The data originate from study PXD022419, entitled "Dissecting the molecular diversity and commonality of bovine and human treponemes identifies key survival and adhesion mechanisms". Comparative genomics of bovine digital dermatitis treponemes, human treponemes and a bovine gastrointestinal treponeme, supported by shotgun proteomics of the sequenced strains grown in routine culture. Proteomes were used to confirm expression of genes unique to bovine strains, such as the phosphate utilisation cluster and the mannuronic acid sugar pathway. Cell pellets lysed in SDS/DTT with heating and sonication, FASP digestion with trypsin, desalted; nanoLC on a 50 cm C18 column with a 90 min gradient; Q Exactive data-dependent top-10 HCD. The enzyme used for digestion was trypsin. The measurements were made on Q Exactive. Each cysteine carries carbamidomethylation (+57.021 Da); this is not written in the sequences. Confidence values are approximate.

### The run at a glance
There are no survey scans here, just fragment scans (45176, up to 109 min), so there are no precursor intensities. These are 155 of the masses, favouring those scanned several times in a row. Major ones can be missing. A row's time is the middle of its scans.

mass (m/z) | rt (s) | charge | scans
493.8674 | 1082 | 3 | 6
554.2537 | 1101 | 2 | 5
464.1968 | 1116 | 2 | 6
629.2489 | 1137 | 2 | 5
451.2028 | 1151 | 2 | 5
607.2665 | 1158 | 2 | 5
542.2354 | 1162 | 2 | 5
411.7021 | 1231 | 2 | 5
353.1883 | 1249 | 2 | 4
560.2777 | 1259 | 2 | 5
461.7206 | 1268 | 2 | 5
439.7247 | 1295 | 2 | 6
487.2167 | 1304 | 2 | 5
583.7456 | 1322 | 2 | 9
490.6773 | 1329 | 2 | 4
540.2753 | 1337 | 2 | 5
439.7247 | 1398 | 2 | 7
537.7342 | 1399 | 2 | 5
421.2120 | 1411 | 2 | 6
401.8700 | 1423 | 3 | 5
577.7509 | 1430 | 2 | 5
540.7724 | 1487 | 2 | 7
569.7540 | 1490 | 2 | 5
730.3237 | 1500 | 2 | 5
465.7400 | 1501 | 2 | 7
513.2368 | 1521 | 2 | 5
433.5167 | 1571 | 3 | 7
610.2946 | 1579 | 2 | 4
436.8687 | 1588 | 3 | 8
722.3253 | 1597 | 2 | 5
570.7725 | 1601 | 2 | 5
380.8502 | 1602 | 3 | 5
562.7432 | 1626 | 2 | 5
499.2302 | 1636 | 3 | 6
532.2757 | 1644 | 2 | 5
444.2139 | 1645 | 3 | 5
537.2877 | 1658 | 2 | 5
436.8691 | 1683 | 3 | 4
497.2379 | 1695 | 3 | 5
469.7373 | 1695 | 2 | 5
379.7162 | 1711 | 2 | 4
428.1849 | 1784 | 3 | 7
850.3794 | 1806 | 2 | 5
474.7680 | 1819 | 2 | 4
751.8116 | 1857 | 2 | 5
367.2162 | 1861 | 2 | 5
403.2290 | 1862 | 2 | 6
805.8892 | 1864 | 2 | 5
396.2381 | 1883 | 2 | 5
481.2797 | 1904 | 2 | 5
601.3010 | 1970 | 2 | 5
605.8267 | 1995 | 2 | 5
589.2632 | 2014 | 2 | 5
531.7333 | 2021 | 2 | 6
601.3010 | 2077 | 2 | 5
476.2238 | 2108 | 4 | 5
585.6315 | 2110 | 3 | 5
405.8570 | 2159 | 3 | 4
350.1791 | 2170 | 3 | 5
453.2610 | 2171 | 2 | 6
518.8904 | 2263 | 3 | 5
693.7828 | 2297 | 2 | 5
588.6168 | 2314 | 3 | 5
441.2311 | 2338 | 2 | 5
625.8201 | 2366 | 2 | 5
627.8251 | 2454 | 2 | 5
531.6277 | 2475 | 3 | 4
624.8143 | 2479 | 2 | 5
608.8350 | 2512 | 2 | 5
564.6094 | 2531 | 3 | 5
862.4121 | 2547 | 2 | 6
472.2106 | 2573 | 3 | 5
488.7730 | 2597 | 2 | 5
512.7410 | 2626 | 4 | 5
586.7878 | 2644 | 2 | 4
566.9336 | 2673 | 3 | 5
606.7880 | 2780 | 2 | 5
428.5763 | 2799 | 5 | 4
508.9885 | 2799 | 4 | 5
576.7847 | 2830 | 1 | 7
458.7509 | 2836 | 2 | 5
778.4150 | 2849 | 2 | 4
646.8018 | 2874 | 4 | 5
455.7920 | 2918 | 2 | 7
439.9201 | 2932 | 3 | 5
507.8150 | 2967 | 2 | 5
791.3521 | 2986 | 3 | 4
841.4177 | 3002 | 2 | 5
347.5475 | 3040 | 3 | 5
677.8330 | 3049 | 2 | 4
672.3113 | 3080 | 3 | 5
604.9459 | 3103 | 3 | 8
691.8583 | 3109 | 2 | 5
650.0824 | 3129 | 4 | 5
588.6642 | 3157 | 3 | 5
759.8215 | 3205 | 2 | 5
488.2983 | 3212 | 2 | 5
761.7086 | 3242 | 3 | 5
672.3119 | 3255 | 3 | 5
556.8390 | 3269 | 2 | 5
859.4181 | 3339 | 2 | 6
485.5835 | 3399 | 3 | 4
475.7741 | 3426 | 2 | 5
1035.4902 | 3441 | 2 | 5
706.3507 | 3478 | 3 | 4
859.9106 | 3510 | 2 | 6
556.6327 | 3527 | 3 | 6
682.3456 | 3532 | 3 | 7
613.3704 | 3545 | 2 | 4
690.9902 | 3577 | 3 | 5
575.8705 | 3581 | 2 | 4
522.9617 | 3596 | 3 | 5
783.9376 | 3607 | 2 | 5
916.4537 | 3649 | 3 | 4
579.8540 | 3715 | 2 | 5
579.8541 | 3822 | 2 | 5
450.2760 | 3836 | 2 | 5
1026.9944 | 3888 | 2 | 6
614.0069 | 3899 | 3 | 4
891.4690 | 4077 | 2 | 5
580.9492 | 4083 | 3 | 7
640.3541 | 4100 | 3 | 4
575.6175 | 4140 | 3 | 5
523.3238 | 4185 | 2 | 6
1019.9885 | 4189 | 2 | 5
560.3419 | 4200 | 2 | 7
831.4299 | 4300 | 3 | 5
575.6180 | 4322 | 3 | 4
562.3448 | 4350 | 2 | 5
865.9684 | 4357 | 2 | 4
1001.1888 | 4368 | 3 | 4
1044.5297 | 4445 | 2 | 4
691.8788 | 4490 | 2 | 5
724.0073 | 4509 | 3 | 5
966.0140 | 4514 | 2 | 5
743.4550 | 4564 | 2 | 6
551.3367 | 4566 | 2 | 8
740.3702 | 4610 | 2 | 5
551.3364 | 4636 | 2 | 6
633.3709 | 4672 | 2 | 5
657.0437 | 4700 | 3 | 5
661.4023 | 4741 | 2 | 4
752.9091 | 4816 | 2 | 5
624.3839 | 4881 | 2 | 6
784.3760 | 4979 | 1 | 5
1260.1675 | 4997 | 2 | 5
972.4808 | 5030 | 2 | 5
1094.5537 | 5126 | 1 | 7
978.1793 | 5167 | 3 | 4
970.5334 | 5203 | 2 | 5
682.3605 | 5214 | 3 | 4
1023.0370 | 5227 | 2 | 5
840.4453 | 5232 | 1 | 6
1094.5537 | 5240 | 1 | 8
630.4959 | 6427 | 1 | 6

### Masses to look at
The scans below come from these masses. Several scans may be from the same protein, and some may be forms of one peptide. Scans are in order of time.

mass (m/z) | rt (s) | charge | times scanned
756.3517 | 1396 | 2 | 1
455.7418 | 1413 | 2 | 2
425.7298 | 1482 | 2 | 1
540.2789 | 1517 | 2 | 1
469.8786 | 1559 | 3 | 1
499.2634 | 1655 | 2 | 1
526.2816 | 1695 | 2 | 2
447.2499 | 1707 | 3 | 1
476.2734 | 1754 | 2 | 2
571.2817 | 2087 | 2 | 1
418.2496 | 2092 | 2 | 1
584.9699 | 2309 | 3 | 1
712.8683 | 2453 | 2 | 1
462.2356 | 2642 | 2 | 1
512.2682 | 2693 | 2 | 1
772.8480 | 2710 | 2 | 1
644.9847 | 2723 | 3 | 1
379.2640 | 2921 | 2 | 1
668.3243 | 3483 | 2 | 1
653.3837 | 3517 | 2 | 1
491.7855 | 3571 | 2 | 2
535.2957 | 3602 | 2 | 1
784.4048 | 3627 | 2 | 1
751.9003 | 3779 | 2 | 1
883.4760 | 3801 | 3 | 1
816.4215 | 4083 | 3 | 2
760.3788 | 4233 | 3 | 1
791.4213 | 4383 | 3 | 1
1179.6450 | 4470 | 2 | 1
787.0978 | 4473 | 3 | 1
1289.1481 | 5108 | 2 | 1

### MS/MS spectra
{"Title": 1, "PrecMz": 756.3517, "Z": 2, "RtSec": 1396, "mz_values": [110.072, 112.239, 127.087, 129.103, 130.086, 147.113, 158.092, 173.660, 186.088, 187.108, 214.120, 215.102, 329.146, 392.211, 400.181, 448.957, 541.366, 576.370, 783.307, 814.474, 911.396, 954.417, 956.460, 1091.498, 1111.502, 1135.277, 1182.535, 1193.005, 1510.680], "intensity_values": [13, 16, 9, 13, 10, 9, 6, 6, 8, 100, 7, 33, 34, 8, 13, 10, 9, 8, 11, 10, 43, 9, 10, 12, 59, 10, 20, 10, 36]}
First choice: not identified

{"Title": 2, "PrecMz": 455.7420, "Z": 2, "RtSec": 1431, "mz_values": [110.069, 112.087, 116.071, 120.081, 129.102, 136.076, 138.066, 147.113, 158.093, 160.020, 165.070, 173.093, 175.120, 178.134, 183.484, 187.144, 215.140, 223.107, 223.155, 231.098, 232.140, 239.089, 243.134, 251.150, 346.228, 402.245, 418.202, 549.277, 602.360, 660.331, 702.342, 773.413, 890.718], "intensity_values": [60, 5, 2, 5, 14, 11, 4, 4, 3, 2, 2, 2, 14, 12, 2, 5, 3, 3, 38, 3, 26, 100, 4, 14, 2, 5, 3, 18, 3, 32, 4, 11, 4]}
First choice: HILEADGR
Confidence in the match: firm, 99%
Source protein: Metallo-beta-lactamase (TPE_1734, S6A0J0, Treponema pedis)
Annotation: y1 at 175.120, y2 at 232.140, y4 at 418.202, y6 at 660.331, y7 at 773.413, b2 at 251.150, y1-NH3 at 158.093, b3-H2O at 346.228, a2 at 223.155, LE-CO internal at 215.140, LE internal at 243.134, imm(R-NH3) at 112.087

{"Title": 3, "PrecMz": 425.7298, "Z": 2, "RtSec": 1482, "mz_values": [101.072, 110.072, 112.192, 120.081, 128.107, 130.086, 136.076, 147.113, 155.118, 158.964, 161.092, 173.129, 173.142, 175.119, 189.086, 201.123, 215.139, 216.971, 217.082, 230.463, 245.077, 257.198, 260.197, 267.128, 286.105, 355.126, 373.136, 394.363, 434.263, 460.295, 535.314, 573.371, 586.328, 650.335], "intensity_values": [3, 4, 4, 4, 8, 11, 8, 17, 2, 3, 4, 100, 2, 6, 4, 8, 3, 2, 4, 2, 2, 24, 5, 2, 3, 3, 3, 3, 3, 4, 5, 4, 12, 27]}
First choice: SLDTSSLK
Confidence in the match: firm, 99%
Source protein: Metallo-beta-lactamase (TPE_1734, S6A0J0, Treponema pedis)
Annotation: y1 at 147.113, y2 at 260.197, y4 at 434.263, y5 at 535.314, y6 at 650.335, b2 at 201.123, y1-NH3 at 130.086, a2 at 173.129, TS-CO internal at 161.092, TS internal at 189.086, DT internal at 217.082

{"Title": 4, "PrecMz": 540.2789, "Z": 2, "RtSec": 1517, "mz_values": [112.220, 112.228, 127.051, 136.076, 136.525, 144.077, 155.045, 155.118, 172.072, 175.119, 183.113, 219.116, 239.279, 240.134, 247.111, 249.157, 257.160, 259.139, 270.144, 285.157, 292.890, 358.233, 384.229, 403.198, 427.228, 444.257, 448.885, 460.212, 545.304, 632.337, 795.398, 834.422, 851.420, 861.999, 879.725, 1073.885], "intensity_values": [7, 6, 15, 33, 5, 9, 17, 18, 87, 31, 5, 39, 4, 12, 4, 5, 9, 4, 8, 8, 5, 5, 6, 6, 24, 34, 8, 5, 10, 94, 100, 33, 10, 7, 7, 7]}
First choice: GNIYSTPATR
Confidence in the match: firm, 99%
Source protein: Metallo-beta-lactamase (TPE_1734, S6A0J0, Treponema pedis)
Annotation: y1 at 175.119, y4 at 444.257, y5 at 545.304, y6 at 632.337, y7 at 795.398, b2 at 172.072, b3 at 285.157, y2-NH3 at 259.139, y4-NH3 at 427.228, b2-NH3 at 155.045, a2 at 144.077, a3 at 257.160, TPA internal at 270.144, imm(Y) at 136.076

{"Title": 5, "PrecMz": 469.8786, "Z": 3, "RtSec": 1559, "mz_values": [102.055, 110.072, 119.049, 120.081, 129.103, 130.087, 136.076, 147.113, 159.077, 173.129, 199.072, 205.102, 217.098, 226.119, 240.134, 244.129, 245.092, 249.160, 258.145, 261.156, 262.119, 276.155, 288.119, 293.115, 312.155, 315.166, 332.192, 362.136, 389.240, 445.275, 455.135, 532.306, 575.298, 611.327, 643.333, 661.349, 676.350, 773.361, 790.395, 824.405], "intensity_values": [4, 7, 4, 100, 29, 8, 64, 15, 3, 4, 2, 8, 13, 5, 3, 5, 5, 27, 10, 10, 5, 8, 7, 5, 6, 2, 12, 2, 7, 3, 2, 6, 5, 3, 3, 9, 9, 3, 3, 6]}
First choice: unidentified

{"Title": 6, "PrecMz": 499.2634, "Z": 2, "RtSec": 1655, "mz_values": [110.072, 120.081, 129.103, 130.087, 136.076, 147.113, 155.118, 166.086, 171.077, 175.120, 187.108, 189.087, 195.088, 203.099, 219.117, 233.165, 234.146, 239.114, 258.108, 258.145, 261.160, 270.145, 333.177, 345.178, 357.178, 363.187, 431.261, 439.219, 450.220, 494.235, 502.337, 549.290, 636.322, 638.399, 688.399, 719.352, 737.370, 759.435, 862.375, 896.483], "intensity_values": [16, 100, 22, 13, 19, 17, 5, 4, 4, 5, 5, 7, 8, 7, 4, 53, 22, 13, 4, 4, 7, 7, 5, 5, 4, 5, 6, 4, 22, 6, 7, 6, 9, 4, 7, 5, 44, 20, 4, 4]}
First choice: FITSVSESK
Confidence in the match: firm, 99%
Source protein: Metallo-beta-lactamase (TPE_1734, S6A0J0, Treponema pedis)
Annotation: y1 at 147.113, y2 at 234.146, y3 at 363.187, y4 at 450.220, y5 at 549.290, y6 at 636.322, y7 at 737.370, b2 at 261.160, y1-H2O at 129.103, y1-NH3 at 130.087, y3-H2O at 345.178, y7-H2O at 719.352, a2 at 233.165, TS-H2O internal at 171.077, SV internal at 187.108, TS internal at 189.087, imm(F) at 120.081

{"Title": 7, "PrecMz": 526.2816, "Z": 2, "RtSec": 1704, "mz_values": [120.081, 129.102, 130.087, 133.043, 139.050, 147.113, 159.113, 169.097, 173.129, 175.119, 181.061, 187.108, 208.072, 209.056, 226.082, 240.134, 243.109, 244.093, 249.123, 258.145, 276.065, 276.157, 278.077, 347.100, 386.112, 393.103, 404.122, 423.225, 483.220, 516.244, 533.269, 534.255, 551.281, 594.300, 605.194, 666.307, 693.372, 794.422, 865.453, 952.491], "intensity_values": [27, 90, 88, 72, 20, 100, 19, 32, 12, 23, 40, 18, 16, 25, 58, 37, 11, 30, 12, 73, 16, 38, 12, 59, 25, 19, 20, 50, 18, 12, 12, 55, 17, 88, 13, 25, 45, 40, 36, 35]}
First choice: VSATVGNTFR
Confidence in the match: firm, 99%
Source protein: Large ribosomal subunit protein bL21 (rplU, S6A2S2, Treponema pedis)
Annotation: y1 at 175.119, y5 at 594.300, y6 at 693.372, y7 at 794.422, y8 at 865.453, y9 at 952.491, b2 at 187.108, b3 at 258.145, b2-H2O at 169.097, b3-H2O at 240.134, a2 at 159.113, imm(F) at 120.081

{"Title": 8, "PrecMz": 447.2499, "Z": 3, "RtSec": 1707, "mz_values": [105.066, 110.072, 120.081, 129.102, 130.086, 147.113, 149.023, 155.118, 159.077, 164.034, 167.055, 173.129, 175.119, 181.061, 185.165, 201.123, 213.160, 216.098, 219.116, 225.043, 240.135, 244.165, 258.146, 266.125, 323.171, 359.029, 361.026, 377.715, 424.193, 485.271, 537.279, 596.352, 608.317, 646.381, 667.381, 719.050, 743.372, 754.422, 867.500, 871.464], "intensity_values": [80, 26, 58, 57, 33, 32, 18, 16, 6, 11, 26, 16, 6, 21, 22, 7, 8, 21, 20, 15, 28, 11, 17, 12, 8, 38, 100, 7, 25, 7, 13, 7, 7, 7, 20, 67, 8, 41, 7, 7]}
First choice: SQGTVLSAHQLAK
Confidence in the match: firm, 99%
Source protein: phenylalanine--tRNA ligase (HMPREF9195_00394, A0AA87TFL4, Treponema medium)
Annotation: y1 at 147.113, y5 at 596.352, y7 at 754.422, y7++ at 377.715, y8 at 867.500, b2 at 216.098, y1-H2O at 129.102, y1-NH3 at 130.086, y2-NH3 at 201.123, GTV-H2O internal at 240.135, GTV internal at 258.146, SAHQ internal at 424.193, imm(H) at 110.072

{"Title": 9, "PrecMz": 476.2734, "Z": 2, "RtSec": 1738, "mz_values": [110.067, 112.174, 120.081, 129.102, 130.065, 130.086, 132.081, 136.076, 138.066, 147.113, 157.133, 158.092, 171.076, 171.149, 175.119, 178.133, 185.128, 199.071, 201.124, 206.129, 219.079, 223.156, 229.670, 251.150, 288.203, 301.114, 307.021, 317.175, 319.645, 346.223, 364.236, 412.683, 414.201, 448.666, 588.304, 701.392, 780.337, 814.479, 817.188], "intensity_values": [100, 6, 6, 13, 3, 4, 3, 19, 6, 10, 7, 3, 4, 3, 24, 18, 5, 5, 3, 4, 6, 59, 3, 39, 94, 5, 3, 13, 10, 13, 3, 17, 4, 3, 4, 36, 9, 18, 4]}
First choice: HIIEINGR
Confidence in the match: firm, 98%
Source protein: Metallo-beta-lactamase family protein (HNP76_000354, A0A7W8G786, Treponema ruminis)
Annotation: y1 at 175.119, y5 at 588.304, y6 at 701.392, y7 at 814.479, b2 at 251.150, b3 at 364.236, y1-NH3 at 158.092, b3-H2O at 346.223, a2 at 223.156, EING internal at 414.201

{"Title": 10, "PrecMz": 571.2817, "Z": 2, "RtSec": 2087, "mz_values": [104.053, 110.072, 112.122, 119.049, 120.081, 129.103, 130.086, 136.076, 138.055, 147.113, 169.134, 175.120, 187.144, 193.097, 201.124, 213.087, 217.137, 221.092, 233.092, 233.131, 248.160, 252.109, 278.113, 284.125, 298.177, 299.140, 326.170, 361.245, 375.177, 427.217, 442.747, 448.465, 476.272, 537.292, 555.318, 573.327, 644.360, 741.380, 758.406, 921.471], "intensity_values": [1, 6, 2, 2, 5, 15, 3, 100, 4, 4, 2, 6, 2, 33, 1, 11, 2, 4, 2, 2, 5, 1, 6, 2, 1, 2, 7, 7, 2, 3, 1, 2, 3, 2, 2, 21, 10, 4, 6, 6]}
First choice: GYYNAPDLTK
Confidence in the match: firm, 99%
Source protein: AMP-binding protein (TPE_0666, S5ZKT0, Treponema pedis)
Annotation: y1 at 147.113, y2 at 248.160, y3 at 361.245, y4 at 476.272, y5 at 573.327, y6 at 644.360, y7 at 758.406, y8 at 921.471, b2 at 221.092, y1-H2O at 129.103, y1-NH3 at 130.086, y5-H2O at 555.318, y7-NH3 at 741.380, a2 at 193.097, PD internal at 213.087, YN internal at 278.113, APD internal at 284.125, PDL internal at 326.170, PDLT internal at 427.217, imm(Y) at 136.076

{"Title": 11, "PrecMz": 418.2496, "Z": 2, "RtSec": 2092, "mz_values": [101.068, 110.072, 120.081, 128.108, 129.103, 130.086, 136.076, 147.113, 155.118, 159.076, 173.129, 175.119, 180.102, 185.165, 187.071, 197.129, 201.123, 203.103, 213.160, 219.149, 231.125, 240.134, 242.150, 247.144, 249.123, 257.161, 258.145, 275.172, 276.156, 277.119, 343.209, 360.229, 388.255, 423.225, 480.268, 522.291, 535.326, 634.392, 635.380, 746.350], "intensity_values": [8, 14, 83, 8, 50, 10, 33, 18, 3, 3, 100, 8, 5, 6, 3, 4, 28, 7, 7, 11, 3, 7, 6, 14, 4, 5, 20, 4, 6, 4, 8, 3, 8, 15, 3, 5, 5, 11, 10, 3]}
First choice: TVIVFEK
Confidence in the match: good, 90%
Source protein: AMP-binding protein (TPE_0666, S5ZKT0, Treponema pedis)
Annotation: y1 at 147.113, y2 at 276.156, y3 at 423.225, y4 at 522.291, y5 at 635.380, b2 at 201.123, y1-H2O at 129.103, y1-NH3 at 130.086, y2-H2O at 258.145, a2 at 173.129, VI-CO internal at 185.165, VI internal at 213.160, VF-CO internal at 219.149, VF internal at 247.144, FE-CO internal at 249.123, FE internal at 277.119, IVF internal at 360.229, imm(F) at 120.081

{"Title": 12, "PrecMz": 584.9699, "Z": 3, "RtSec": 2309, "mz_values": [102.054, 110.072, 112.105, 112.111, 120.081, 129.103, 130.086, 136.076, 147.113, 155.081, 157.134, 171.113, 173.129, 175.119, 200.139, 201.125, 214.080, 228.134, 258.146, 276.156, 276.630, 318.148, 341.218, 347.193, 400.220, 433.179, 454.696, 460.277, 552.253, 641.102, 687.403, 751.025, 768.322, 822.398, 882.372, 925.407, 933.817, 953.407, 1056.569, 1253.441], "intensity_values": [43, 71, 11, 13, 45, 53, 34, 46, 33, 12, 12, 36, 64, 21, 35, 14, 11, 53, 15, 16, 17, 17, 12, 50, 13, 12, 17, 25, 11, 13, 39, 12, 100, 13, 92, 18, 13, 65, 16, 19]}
First choice: RHEETDNALNILAEK
Confidence in the match: firm, 99%
Source protein: Metallo-beta-lactamase (TPE_1734, S6A0J0, Treponema pedis)
Annotation: y1 at 147.113, y2 at 276.156, y3 at 347.193, y4 at 460.277, y6 at 687.403, b4 at 552.253, b4++ at 276.630, b6 at 768.322, b7 at 882.372, b8 at 953.407, y1-H2O at 129.103, y1-NH3 at 130.086, y2-H2O at 258.146, b5-H2O++ at 318.148, b7-NH3++ at 433.179, a8 at 925.407, LN-CO internal at 200.139, LN internal at 228.134, LNI internal at 341.218, imm(E) at 102.054, imm(H) at 110.072

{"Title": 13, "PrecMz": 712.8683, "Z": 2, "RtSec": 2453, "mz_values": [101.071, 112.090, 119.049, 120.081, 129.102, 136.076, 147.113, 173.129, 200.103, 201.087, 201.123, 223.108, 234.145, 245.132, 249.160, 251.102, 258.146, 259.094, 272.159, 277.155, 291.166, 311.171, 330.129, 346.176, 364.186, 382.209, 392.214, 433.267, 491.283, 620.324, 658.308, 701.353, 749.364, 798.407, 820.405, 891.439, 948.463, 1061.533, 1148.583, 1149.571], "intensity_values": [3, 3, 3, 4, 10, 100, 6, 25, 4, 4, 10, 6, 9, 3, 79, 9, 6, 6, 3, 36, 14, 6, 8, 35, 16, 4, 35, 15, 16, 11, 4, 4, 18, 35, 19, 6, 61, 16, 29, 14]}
First choice: IYSLGAAEEVTGSK
Confidence in the match: firm, 99%
Source protein: Metallo-beta-lactamase (TPE_1734, S6A0J0, Treponema pedis)
Annotation: y1 at 147.113, y2 at 234.145, y3 at 291.166, y4 at 392.214, y5 at 491.283, y6 at 620.324, y7 at 749.364, y8 at 820.405, y9 at 891.439, y10 at 948.463, y12 at 1148.583, b2 at 277.155, b3 at 364.186, y1-H2O at 129.102, b3-H2O at 346.176, a2 at 249.160, SL-CO internal at 173.129, GAA internal at 200.103, AE internal at 201.087, SL internal at 201.123, YS-CO internal at 223.108, YS internal at 251.102, SLG internal at 258.146, EE internal at 259.094, AEE internal at 330.129, imm(Y) at 136.076

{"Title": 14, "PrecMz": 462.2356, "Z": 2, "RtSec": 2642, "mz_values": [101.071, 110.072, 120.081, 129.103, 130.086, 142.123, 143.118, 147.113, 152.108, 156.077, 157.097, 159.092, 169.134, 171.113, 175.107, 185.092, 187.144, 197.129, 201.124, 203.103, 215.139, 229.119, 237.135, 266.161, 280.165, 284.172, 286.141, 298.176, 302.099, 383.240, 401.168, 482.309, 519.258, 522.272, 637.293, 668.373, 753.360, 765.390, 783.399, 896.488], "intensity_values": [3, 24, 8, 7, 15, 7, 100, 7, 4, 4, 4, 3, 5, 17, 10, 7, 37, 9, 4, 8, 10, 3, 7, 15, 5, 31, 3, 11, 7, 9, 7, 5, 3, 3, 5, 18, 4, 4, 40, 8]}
First choice: GISFWGEK
Confidence in the match: good, 90%
Source protein: TPR protein (TPE_0633, S6A833, Treponema pedis)
Annotation: y1 at 147.113, y4 at 519.258, y6 at 753.360, b2 at 171.113, y1-H2O at 129.103, y1-NH3 at 130.086, a2 at 143.118, imm(F) at 120.081, imm(W) at 159.092
Looks chimeric with: GILTTIDGEVVHK [z=3] - y2 at 284.172, y3 at 383.240, y4 at 482.309, y6 at 668.373, y7 at 783.399, y8 at 896.488

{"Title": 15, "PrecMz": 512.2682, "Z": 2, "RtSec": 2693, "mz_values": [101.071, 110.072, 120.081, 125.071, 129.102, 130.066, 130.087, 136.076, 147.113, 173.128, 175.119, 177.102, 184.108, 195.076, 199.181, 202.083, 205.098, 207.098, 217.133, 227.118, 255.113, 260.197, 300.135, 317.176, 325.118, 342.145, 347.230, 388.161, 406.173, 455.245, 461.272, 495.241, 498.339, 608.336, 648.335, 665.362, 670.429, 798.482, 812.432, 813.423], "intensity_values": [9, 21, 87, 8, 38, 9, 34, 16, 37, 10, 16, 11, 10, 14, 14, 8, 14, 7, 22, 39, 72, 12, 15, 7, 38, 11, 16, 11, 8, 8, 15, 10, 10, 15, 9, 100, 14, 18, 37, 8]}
First choice: NPFGFNSLK
Confidence in the match: firm, 99%
Source protein: Metallo-beta-lactamase (TPE_1734, S6A0J0, Treponema pedis)
Annotation: y1 at 147.113, y2 at 260.197, y3 at 347.230, y4 at 461.272, y5 at 608.336, y6 at 665.362, y7 at 812.432, y8++ at 455.245, y1-H2O at 129.102, y1-NH3 at 130.087, y6-NH3 at 648.335, b2-NH3 at 195.076, b3-NH3 at 342.145, a2 at 184.108, FG-CO internal at 177.102, NS internal at 202.083, FG internal at 205.098, GFNS internal at 406.173, imm(F) at 120.081

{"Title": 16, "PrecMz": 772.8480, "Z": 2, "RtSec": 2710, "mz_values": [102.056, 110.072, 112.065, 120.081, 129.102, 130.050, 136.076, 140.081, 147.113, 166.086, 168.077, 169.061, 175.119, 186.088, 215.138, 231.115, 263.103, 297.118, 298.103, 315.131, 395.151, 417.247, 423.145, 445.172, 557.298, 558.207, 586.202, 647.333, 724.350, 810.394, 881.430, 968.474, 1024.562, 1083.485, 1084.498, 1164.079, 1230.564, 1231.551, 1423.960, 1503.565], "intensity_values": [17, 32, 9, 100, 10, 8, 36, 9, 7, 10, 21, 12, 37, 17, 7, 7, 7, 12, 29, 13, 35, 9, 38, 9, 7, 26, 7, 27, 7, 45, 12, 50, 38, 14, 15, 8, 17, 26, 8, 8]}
First choice: QGEFDSAYTELER
Confidence in the match: firm, 99%
Source protein: TPR protein (TPE_0633, S6A833, Treponema pedis)
Annotation: y1 at 175.119, y3 at 417.247, y5 at 647.333, y6 at 810.394, y7 at 881.430, y8 at 968.474, y9 at 1083.485, y10 at 1230.564, b2 at 186.088, b3 at 315.131, b2-H2O at 168.077, b2-NH3 at 169.061, b3-H2O at 297.118, b3-NH3 at 298.103, b4-NH3 at 445.172, FD internal at 263.103, imm(E) at 102.056, imm(F) at 120.081, imm(Y) at 136.076

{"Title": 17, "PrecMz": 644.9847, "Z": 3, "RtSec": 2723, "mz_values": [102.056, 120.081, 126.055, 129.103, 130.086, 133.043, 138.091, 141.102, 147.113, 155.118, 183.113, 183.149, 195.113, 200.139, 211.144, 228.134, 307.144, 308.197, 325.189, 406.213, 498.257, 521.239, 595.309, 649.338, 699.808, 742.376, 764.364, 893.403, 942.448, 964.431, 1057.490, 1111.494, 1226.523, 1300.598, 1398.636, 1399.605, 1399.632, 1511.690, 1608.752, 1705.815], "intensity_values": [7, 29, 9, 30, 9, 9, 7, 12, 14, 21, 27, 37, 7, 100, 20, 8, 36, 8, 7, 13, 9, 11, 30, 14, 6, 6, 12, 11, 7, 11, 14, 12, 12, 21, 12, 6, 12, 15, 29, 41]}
First choice: none found

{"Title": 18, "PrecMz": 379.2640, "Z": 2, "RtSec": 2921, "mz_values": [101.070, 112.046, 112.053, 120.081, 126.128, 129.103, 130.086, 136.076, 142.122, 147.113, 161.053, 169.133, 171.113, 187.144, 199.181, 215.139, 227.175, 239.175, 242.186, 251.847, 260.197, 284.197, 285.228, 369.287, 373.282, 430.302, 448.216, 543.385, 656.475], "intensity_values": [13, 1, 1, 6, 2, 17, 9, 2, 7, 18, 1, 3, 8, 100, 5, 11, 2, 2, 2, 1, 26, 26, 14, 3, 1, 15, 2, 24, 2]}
First choice: TLLGILK
Confidence in the match: firm, 98%
Source protein: phenylalanine--tRNA ligase (HMPREF9195_00394, A0AA87TFL4, Treponema medium)
Annotation: y1 at 147.113, y2 at 260.197, y3 at 373.282, y4 at 430.302, y5 at 543.385, y6 at 656.475, b2 at 215.139, y1-H2O at 129.103, y1-NH3 at 130.086, y2-H2O at 242.186, a2 at 187.144, LG internal at 171.113, LL-CO internal at 199.181, LL internal at 227.175, LLG internal at 284.197

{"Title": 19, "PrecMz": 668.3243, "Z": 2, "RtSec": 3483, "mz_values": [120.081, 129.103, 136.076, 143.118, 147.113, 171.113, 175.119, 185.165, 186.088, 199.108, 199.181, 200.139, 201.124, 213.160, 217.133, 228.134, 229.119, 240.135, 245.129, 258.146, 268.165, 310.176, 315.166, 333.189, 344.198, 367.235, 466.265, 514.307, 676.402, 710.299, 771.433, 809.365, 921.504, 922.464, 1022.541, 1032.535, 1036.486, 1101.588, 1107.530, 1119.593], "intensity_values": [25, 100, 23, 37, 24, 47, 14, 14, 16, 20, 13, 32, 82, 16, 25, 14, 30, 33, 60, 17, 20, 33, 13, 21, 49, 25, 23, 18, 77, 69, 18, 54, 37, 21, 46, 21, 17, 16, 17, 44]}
First choice: DIANLVMMDSAR
Confidence in the match: firm, 99%
Source protein: Metallo-beta-lactamase (TPE_1734, S6A0J0, Treponema pedis)
Annotation: y1 at 175.119, y3 at 333.189, y6 at 710.299, y7 at 809.365, y9 at 1036.486, y10 at 1107.530, b2 at 229.119, a2 at 201.124

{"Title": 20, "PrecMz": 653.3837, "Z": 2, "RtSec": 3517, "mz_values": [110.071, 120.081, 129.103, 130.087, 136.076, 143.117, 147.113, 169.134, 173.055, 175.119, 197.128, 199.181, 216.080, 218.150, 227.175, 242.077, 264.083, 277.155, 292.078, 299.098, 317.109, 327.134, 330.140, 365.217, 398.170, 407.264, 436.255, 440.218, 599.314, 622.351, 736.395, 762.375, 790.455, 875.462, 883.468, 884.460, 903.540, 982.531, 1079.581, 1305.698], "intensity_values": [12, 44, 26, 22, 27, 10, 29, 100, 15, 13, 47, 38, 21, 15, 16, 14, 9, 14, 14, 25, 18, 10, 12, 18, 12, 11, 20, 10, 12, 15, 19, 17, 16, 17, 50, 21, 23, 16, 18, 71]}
First choice: ILPVFNSGAFIK
Confidence in the match: firm, 99%
Source protein: AMP-binding protein (TPE_0666, S5ZKT0, Treponema pedis)
Annotation: y1 at 147.113, y3 at 407.264, y6 at 622.351, y7 at 736.395, y8 at 883.468, y9 at 982.531, y10 at 1079.581, b2 at 227.175, y1-H2O at 129.103, y1-NH3 at 130.087, a2 at 199.181, NSGA internal at 330.140, imm(F) at 120.081
Looks chimeric with: DGSGIIYYAFAK [z=2] - b2 at 173.055, y2 at 218.150, b4 at 317.109, y3 at 365.217, y4 at 436.255, y5 at 599.314, y6 at 762.375, y7 at 875.462

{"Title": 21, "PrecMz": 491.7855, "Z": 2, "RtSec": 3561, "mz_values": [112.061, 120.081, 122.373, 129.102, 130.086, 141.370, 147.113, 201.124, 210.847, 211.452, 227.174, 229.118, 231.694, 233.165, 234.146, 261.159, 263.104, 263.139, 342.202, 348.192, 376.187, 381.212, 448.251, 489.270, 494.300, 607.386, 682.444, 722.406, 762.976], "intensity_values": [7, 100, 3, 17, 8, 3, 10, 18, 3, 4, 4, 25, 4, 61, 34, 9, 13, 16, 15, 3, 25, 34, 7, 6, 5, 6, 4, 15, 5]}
First choice: LLDFLAYK
Confidence in the match: firm, 98%
Source protein: Peptidase S8/S53 domain-containing protein (TPE_0995, S6A3E5, Treponema pedis)
Annotation: y1 at 147.113, y3 at 381.212, y4 at 494.300, b2 at 227.174, b3 at 342.202, b4 at 489.270, y1-H2O at 129.102, y1-NH3 at 130.086, LAY internal at 348.192, LDF internal at 376.187, imm(F) at 120.081

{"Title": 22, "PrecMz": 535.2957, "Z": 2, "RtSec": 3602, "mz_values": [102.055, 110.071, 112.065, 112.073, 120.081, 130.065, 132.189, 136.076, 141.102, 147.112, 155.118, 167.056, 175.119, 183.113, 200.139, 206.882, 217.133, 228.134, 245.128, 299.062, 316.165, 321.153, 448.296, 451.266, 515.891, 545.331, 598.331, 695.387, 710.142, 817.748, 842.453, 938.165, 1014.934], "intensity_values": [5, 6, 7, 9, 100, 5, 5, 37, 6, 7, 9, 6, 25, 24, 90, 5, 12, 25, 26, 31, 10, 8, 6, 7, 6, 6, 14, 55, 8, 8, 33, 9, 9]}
First choice: NIFPFIYR
Confidence in the match: firm, 99%
Source protein: Apolipoprotein N-acyltransferase (cutE-1, S5ZUP7, Treponema pedis)
Annotation: y1 at 175.119, y3 at 451.266, y4 at 598.331, y5 at 695.387, y6 at 842.453, b2 at 228.134, y2-NH3 at 321.153, a2 at 200.139, FP-CO internal at 217.133, FP internal at 245.128, imm(F) at 120.081, imm(Y) at 136.076

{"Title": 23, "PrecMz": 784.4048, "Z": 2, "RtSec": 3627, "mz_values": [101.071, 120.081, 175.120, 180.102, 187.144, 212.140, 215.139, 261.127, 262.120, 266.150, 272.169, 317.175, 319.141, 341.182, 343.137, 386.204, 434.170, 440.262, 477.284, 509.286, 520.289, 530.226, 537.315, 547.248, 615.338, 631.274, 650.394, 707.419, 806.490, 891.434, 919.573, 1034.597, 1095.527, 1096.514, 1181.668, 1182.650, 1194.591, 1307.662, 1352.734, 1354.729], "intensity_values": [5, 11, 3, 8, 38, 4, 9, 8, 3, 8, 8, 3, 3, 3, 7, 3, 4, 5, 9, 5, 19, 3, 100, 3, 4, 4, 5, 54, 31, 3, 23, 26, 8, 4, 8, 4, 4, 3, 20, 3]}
First choice: IM[+15.9949]LVGFMAENTLGR
Confidence in the match: good, 90%
Source protein: Metallo-beta-lactamase (TPE_1734, S6A0J0, Treponema pedis)
Annotation: y1 at 175.120, y8 at 891.434, y10 at 1095.527, y11 at 1194.591, y12 at 1307.662, b2 at 261.127, imm(F) at 120.081
Looks chimeric with: TLGNFDLVGIPPAPR [z=2] - b2 at 215.139, b4 at 386.204, y4 at 440.262, y5 at 537.315, y6 at 650.394, y7 at 707.419, y8 at 806.490, y9 at 919.573, y10 at 1034.597, y11 at 1181.668, y13 at 1352.734

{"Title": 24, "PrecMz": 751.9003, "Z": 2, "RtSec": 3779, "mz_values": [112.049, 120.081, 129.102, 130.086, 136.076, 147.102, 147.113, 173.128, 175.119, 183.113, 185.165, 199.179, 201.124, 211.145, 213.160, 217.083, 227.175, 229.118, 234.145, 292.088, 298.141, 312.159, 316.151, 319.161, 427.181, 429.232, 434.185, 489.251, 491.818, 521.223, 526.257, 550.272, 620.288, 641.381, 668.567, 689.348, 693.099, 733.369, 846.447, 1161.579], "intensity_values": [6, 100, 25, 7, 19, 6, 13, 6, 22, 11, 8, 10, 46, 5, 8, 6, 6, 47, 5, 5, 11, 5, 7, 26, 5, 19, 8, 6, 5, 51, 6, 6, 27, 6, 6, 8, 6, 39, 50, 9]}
First choice: IDIDTVLLVSDGDK
Confidence in the match: firm, 99%
Source protein: Large ribosomal subunit protein bL21 (rplU, S6A2S2, Treponema pedis)
Annotation: y1 at 147.113, y3 at 319.161, y4 at 434.185, y5 at 521.223, y6 at 620.288, y7 at 733.369, y8 at 846.447, y11 at 1161.579, b2 at 229.118, y1-H2O at 129.102, y1-NH3 at 130.086, a2 at 201.124, VL-CO internal at 185.165, LL-CO internal at 199.179, VL internal at 213.160, DT internal at 217.083, LL internal at 227.175, DTV-H2O internal at 298.141, DTV internal at 316.151, IDTV internal at 429.232

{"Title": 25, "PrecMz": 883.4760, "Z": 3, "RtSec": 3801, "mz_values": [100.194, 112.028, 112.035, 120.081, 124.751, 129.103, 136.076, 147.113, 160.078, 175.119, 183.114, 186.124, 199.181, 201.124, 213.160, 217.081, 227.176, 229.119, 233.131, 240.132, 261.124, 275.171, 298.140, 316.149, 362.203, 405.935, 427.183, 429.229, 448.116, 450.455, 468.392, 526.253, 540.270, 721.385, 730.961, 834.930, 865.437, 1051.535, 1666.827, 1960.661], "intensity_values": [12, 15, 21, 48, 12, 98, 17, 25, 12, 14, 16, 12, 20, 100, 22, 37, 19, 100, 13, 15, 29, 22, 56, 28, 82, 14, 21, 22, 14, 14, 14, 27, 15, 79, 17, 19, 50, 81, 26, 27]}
Compared with scan 24, the neutral mass is about 1145.62 Da heavier. Shared peaks include that scan's b2 and y1. Moved by the same mass: that scan's y5 to 1666.827 (y17 here).
First choice: IDIDTVLLVSDGDKISVGSPYVSGAK
Confidence in the match: good, 90%
Source protein: Large ribosomal subunit protein bL21 (rplU, S6A2S2, Treponema pedis)
Annotation: y1 at 147.113, y3 at 275.171, y4 at 362.203, y7 at 721.385, y9 at 865.437, y11 at 1051.535, y17 at 1666.827, b2 at 229.119, y1-H2O at 129.103, b5-H2O at 540.270, a2 at 201.124, LL-CO internal at 199.181, VL internal at 213.160, DT internal at 217.081, LL internal at 227.176, PY internal at 261.124, DTV-H2O internal at 298.140, DTV internal at 316.149, imm(Y) at 136.076

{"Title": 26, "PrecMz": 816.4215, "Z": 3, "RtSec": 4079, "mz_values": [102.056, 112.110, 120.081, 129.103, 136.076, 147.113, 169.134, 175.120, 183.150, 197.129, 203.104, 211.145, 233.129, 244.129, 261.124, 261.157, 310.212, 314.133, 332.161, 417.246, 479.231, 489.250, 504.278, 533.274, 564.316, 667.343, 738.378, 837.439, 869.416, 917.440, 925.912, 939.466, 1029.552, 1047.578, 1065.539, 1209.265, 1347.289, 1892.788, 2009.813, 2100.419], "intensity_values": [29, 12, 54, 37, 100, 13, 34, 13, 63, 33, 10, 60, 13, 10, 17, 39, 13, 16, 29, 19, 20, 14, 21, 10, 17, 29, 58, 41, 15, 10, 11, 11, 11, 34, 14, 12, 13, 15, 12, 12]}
First choice: FPYAIGYGLTETSPLVAYSGVNK
Confidence in the match: good, 90%
Source protein: AMP-binding protein (TPE_0666, S5ZKT0, Treponema pedis)
Annotation: y1 at 147.113, y2 at 261.157, y4 at 417.246, y5 at 504.278, y6 at 667.343, y7 at 738.378, y8 at 837.439, y10 at 1047.578, b4 at 479.231, b8 at 869.416, y1-H2O at 129.103, y2-NH3 at 244.129, b10-H2O at 1065.539, PL-CO internal at 183.150, PL internal at 211.145, PY-CO internal at 233.129, PY internal at 261.124, PLV internal at 310.212, PYA internal at 332.161, imm(E) at 102.056, imm(F) at 120.081, imm(Y) at 136.076

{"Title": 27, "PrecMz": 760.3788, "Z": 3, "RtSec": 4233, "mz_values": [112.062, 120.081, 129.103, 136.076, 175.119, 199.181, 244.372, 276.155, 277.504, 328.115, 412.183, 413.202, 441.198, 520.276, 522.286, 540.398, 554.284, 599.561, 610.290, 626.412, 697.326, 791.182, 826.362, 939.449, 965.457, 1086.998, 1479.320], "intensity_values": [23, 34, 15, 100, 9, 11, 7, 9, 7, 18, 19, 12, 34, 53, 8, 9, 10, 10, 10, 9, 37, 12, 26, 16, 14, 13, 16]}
First choice: DPDIIPQADYIVLESTYGNR
Confidence in the match: good, 90%
Source protein: Metallo-beta-lactamase (TPE_1734, S6A0J0, Treponema pedis)
Annotation: y1 at 175.119, y5 at 610.290, y6 at 697.326, y7 at 826.362, y8 at 939.449, b3 at 328.115, b4 at 441.198, b5 at 554.284, b9 at 965.457, a4 at 413.202, PQAD internal at 412.183, imm(Y) at 136.076

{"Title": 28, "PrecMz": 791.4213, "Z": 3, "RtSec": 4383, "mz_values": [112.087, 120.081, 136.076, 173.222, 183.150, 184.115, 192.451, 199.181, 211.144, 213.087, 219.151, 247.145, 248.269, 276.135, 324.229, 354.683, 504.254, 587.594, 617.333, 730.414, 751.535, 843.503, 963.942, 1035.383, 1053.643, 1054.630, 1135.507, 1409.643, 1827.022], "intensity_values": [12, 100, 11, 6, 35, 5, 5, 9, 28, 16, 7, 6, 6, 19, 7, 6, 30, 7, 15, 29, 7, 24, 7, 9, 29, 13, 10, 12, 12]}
First choice: TGFSGTTDLLNPDPIILIAGNSR
Confidence in the match: tentative, 60%
Source protein: YbbR-like protein (TPE_2198, S5ZPW1, Treponema pedis), if the peptide is right
Annotation: y5 at 504.254, y6 at 617.333, y7 at 730.414, y8 at 843.503, y10 at 1053.643, PI-CO internal at 183.150, PI internal at 211.144, PD internal at 213.087, PII internal at 324.229, imm(R-NH3) at 112.087, imm(F) at 120.081

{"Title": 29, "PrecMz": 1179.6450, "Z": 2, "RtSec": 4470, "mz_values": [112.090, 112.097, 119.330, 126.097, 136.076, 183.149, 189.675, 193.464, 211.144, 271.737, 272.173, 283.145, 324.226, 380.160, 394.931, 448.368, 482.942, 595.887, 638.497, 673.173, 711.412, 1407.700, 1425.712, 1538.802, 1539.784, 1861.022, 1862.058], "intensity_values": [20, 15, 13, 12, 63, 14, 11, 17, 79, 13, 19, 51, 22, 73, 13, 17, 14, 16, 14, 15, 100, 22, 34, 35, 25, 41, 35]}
First choice: YFSVPLIIENSGDLVPSAAIPR
Confidence in the match: tentative, 60%
Source protein: YbbR-like protein (TPE_2198, S5ZPW1, Treponema pedis), if the peptide is right
Annotation: y2 at 272.173, y7 at 711.412, y14 at 1425.712, y15 at 1538.802, y18 at 1862.058, y14-H2O at 1407.700, b3-H2O at 380.160, a2 at 283.145, PL-CO internal at 183.149, PL internal at 211.144, PLI internal at 324.226, imm(Y) at 136.076

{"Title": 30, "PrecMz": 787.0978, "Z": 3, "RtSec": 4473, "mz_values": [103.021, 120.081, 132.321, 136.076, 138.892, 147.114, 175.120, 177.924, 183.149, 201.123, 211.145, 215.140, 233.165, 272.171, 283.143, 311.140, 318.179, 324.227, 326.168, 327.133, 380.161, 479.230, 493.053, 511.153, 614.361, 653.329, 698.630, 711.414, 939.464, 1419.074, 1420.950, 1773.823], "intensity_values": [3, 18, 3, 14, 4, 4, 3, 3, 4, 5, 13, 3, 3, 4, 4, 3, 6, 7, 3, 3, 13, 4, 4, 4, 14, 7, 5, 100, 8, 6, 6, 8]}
First choice: YFSVPLIIENSGDLVPSAAIPR via the M+1 peak
Confidence in the match: tentative, 60%
Source protein: YbbR-like protein (TPE_2198, S5ZPW1, Treponema pedis), if the peptide is right
Annotation: y1 at 175.120, y2 at 272.171, y6 at 614.361, y7 at 711.414, b2 at 311.140, b3-H2O at 380.161, b4-H2O at 479.230, a2 at 283.143, PL-CO internal at 183.149, PL internal at 211.145, PLI internal at 324.227, imm(F) at 120.081, imm(Y) at 136.076

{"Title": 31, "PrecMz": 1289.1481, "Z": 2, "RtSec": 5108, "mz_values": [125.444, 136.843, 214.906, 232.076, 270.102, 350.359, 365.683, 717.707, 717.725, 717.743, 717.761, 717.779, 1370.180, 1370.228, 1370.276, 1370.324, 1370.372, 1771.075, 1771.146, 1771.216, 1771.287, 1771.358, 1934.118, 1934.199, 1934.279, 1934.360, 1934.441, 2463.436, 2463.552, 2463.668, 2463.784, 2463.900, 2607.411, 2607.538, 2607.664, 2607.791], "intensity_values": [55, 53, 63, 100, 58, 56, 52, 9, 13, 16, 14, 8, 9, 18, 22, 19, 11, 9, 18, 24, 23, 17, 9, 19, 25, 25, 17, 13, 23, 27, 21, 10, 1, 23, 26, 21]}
First choice: unassigned

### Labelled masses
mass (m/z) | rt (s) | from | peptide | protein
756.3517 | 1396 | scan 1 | unassigned | -
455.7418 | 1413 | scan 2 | HILEADGR | Metallo-beta-lactamase (S6A0J0)
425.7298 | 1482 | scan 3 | SLDTSSLK | Metallo-beta-lactamase (S6A0J0)
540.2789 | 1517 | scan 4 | GNIYSTPATR | Metallo-beta-lactamase (S6A0J0)
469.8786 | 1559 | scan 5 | unassigned | -
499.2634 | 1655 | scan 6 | FITSVSESK | Metallo-beta-lactamase (S6A0J0)
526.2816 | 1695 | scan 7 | VSATVGNTFR | rplU
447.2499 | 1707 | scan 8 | SQGTVLSAHQLAK | phenylalanine--tRNA ligase (A0AA87TFL4)
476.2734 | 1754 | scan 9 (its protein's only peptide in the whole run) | HIIEINGR | Metallo-beta-lactamase family protein (A0A7W8G786) (rests on one peptide)
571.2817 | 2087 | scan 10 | GYYNAPDLTK | AMP-binding protein (S5ZKT0)
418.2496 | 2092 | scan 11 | TVIVFEK | AMP-binding protein (S5ZKT0)
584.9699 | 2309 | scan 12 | RHEETDNALNILAEK | Metallo-beta-lactamase (S6A0J0)
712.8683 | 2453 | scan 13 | IYSLGAAEEVTGSK | Metallo-beta-lactamase (S6A0J0)
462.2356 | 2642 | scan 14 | GISFWGEK | TPR protein (S6A833)
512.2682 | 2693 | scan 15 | NPFGFNSLK | Metallo-beta-lactamase (S6A0J0)
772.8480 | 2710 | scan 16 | QGEFDSAYTELER | TPR protein (S6A833)
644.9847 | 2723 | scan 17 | unassigned | -
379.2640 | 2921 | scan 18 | TLLGILK | phenylalanine--tRNA ligase (A0AA87TFL4)
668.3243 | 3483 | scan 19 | DIANLVMMDSAR | Metallo-beta-lactamase (S6A0J0)
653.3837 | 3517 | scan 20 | ILPVFNSGAFIK | AMP-binding protein (S5ZKT0)
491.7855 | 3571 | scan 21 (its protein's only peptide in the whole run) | LLDFLAYK | Peptidase S8/S53 domain-containing protein (S6A3E5) (rests on one peptide)
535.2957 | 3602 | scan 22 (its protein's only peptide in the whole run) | NIFPFIYR | cutE-1 (rests on one peptide)
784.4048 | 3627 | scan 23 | IM[+15.9949]LVGFMAENTLGR | Metallo-beta-lactamase (S6A0J0)
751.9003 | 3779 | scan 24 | IDIDTVLLVSDGDK | rplU
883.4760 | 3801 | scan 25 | IDIDTVLLVSDGDKISVGSPYVSGAK | rplU
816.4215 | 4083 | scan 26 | FPYAIGYGLTETSPLVAYSGVNK | AMP-binding protein (S5ZKT0)
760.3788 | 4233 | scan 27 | DPDIIPQADYIVLESTYGNR | Metallo-beta-lactamase (S6A0J0)
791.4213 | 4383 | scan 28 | TGFSGTTDLLNPDPIILIAGNSR (uncertain) | YbbR-like protein (S5ZPW1), if the peptide is right
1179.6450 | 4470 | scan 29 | YFSVPLIIENSGDLVPSAAIPR (uncertain) | YbbR-like protein (S5ZPW1), if the peptide is right
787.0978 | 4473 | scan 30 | YFSVPLIIENSGDLVPSAAIPR via the M+1 peak (uncertain) | YbbR-like protein (S5ZPW1), if the peptide is right
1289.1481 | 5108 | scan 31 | unassigned | -

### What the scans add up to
- Scans 2, 3, 4, 6, 12, 13, 15, 19, 23 and 27: 10 peptides of Metallo-beta-lactamase (TPE_1734, S6A0J0, Treponema pedis). These scans cover residues 5-26, 82-103, 202-236, 313-330, 368-381 and 424-431 of its 469 residues.
- Scans 7, 24 and 25: 3 peptides of Large ribosomal subunit protein bL21 (rplU, S6A2S2, Treponema pedis). These scans cover residues 33-68 of its 103 residues.
- Scans 8 and 18: 2 peptides of phenylalanine--tRNA ligase (HMPREF9195_00394, A0AA87TFL4, Treponema medium). These scans cover residues 359-371 and 414-420 of its 515 residues.
- Scans 10, 11, 20 and 26: 4 peptides of AMP-binding protein (TPE_0666, S5ZKT0, Treponema pedis). These scans cover residues 111-117, 267-278, 329-351 and 390-399 of its 577 residues.
- Scans 14 and 16: 2 peptides of TPR protein (TPE_0633, S6A833, Treponema pedis). These scans cover residues 19-31 and 48-55 of its 312 residues.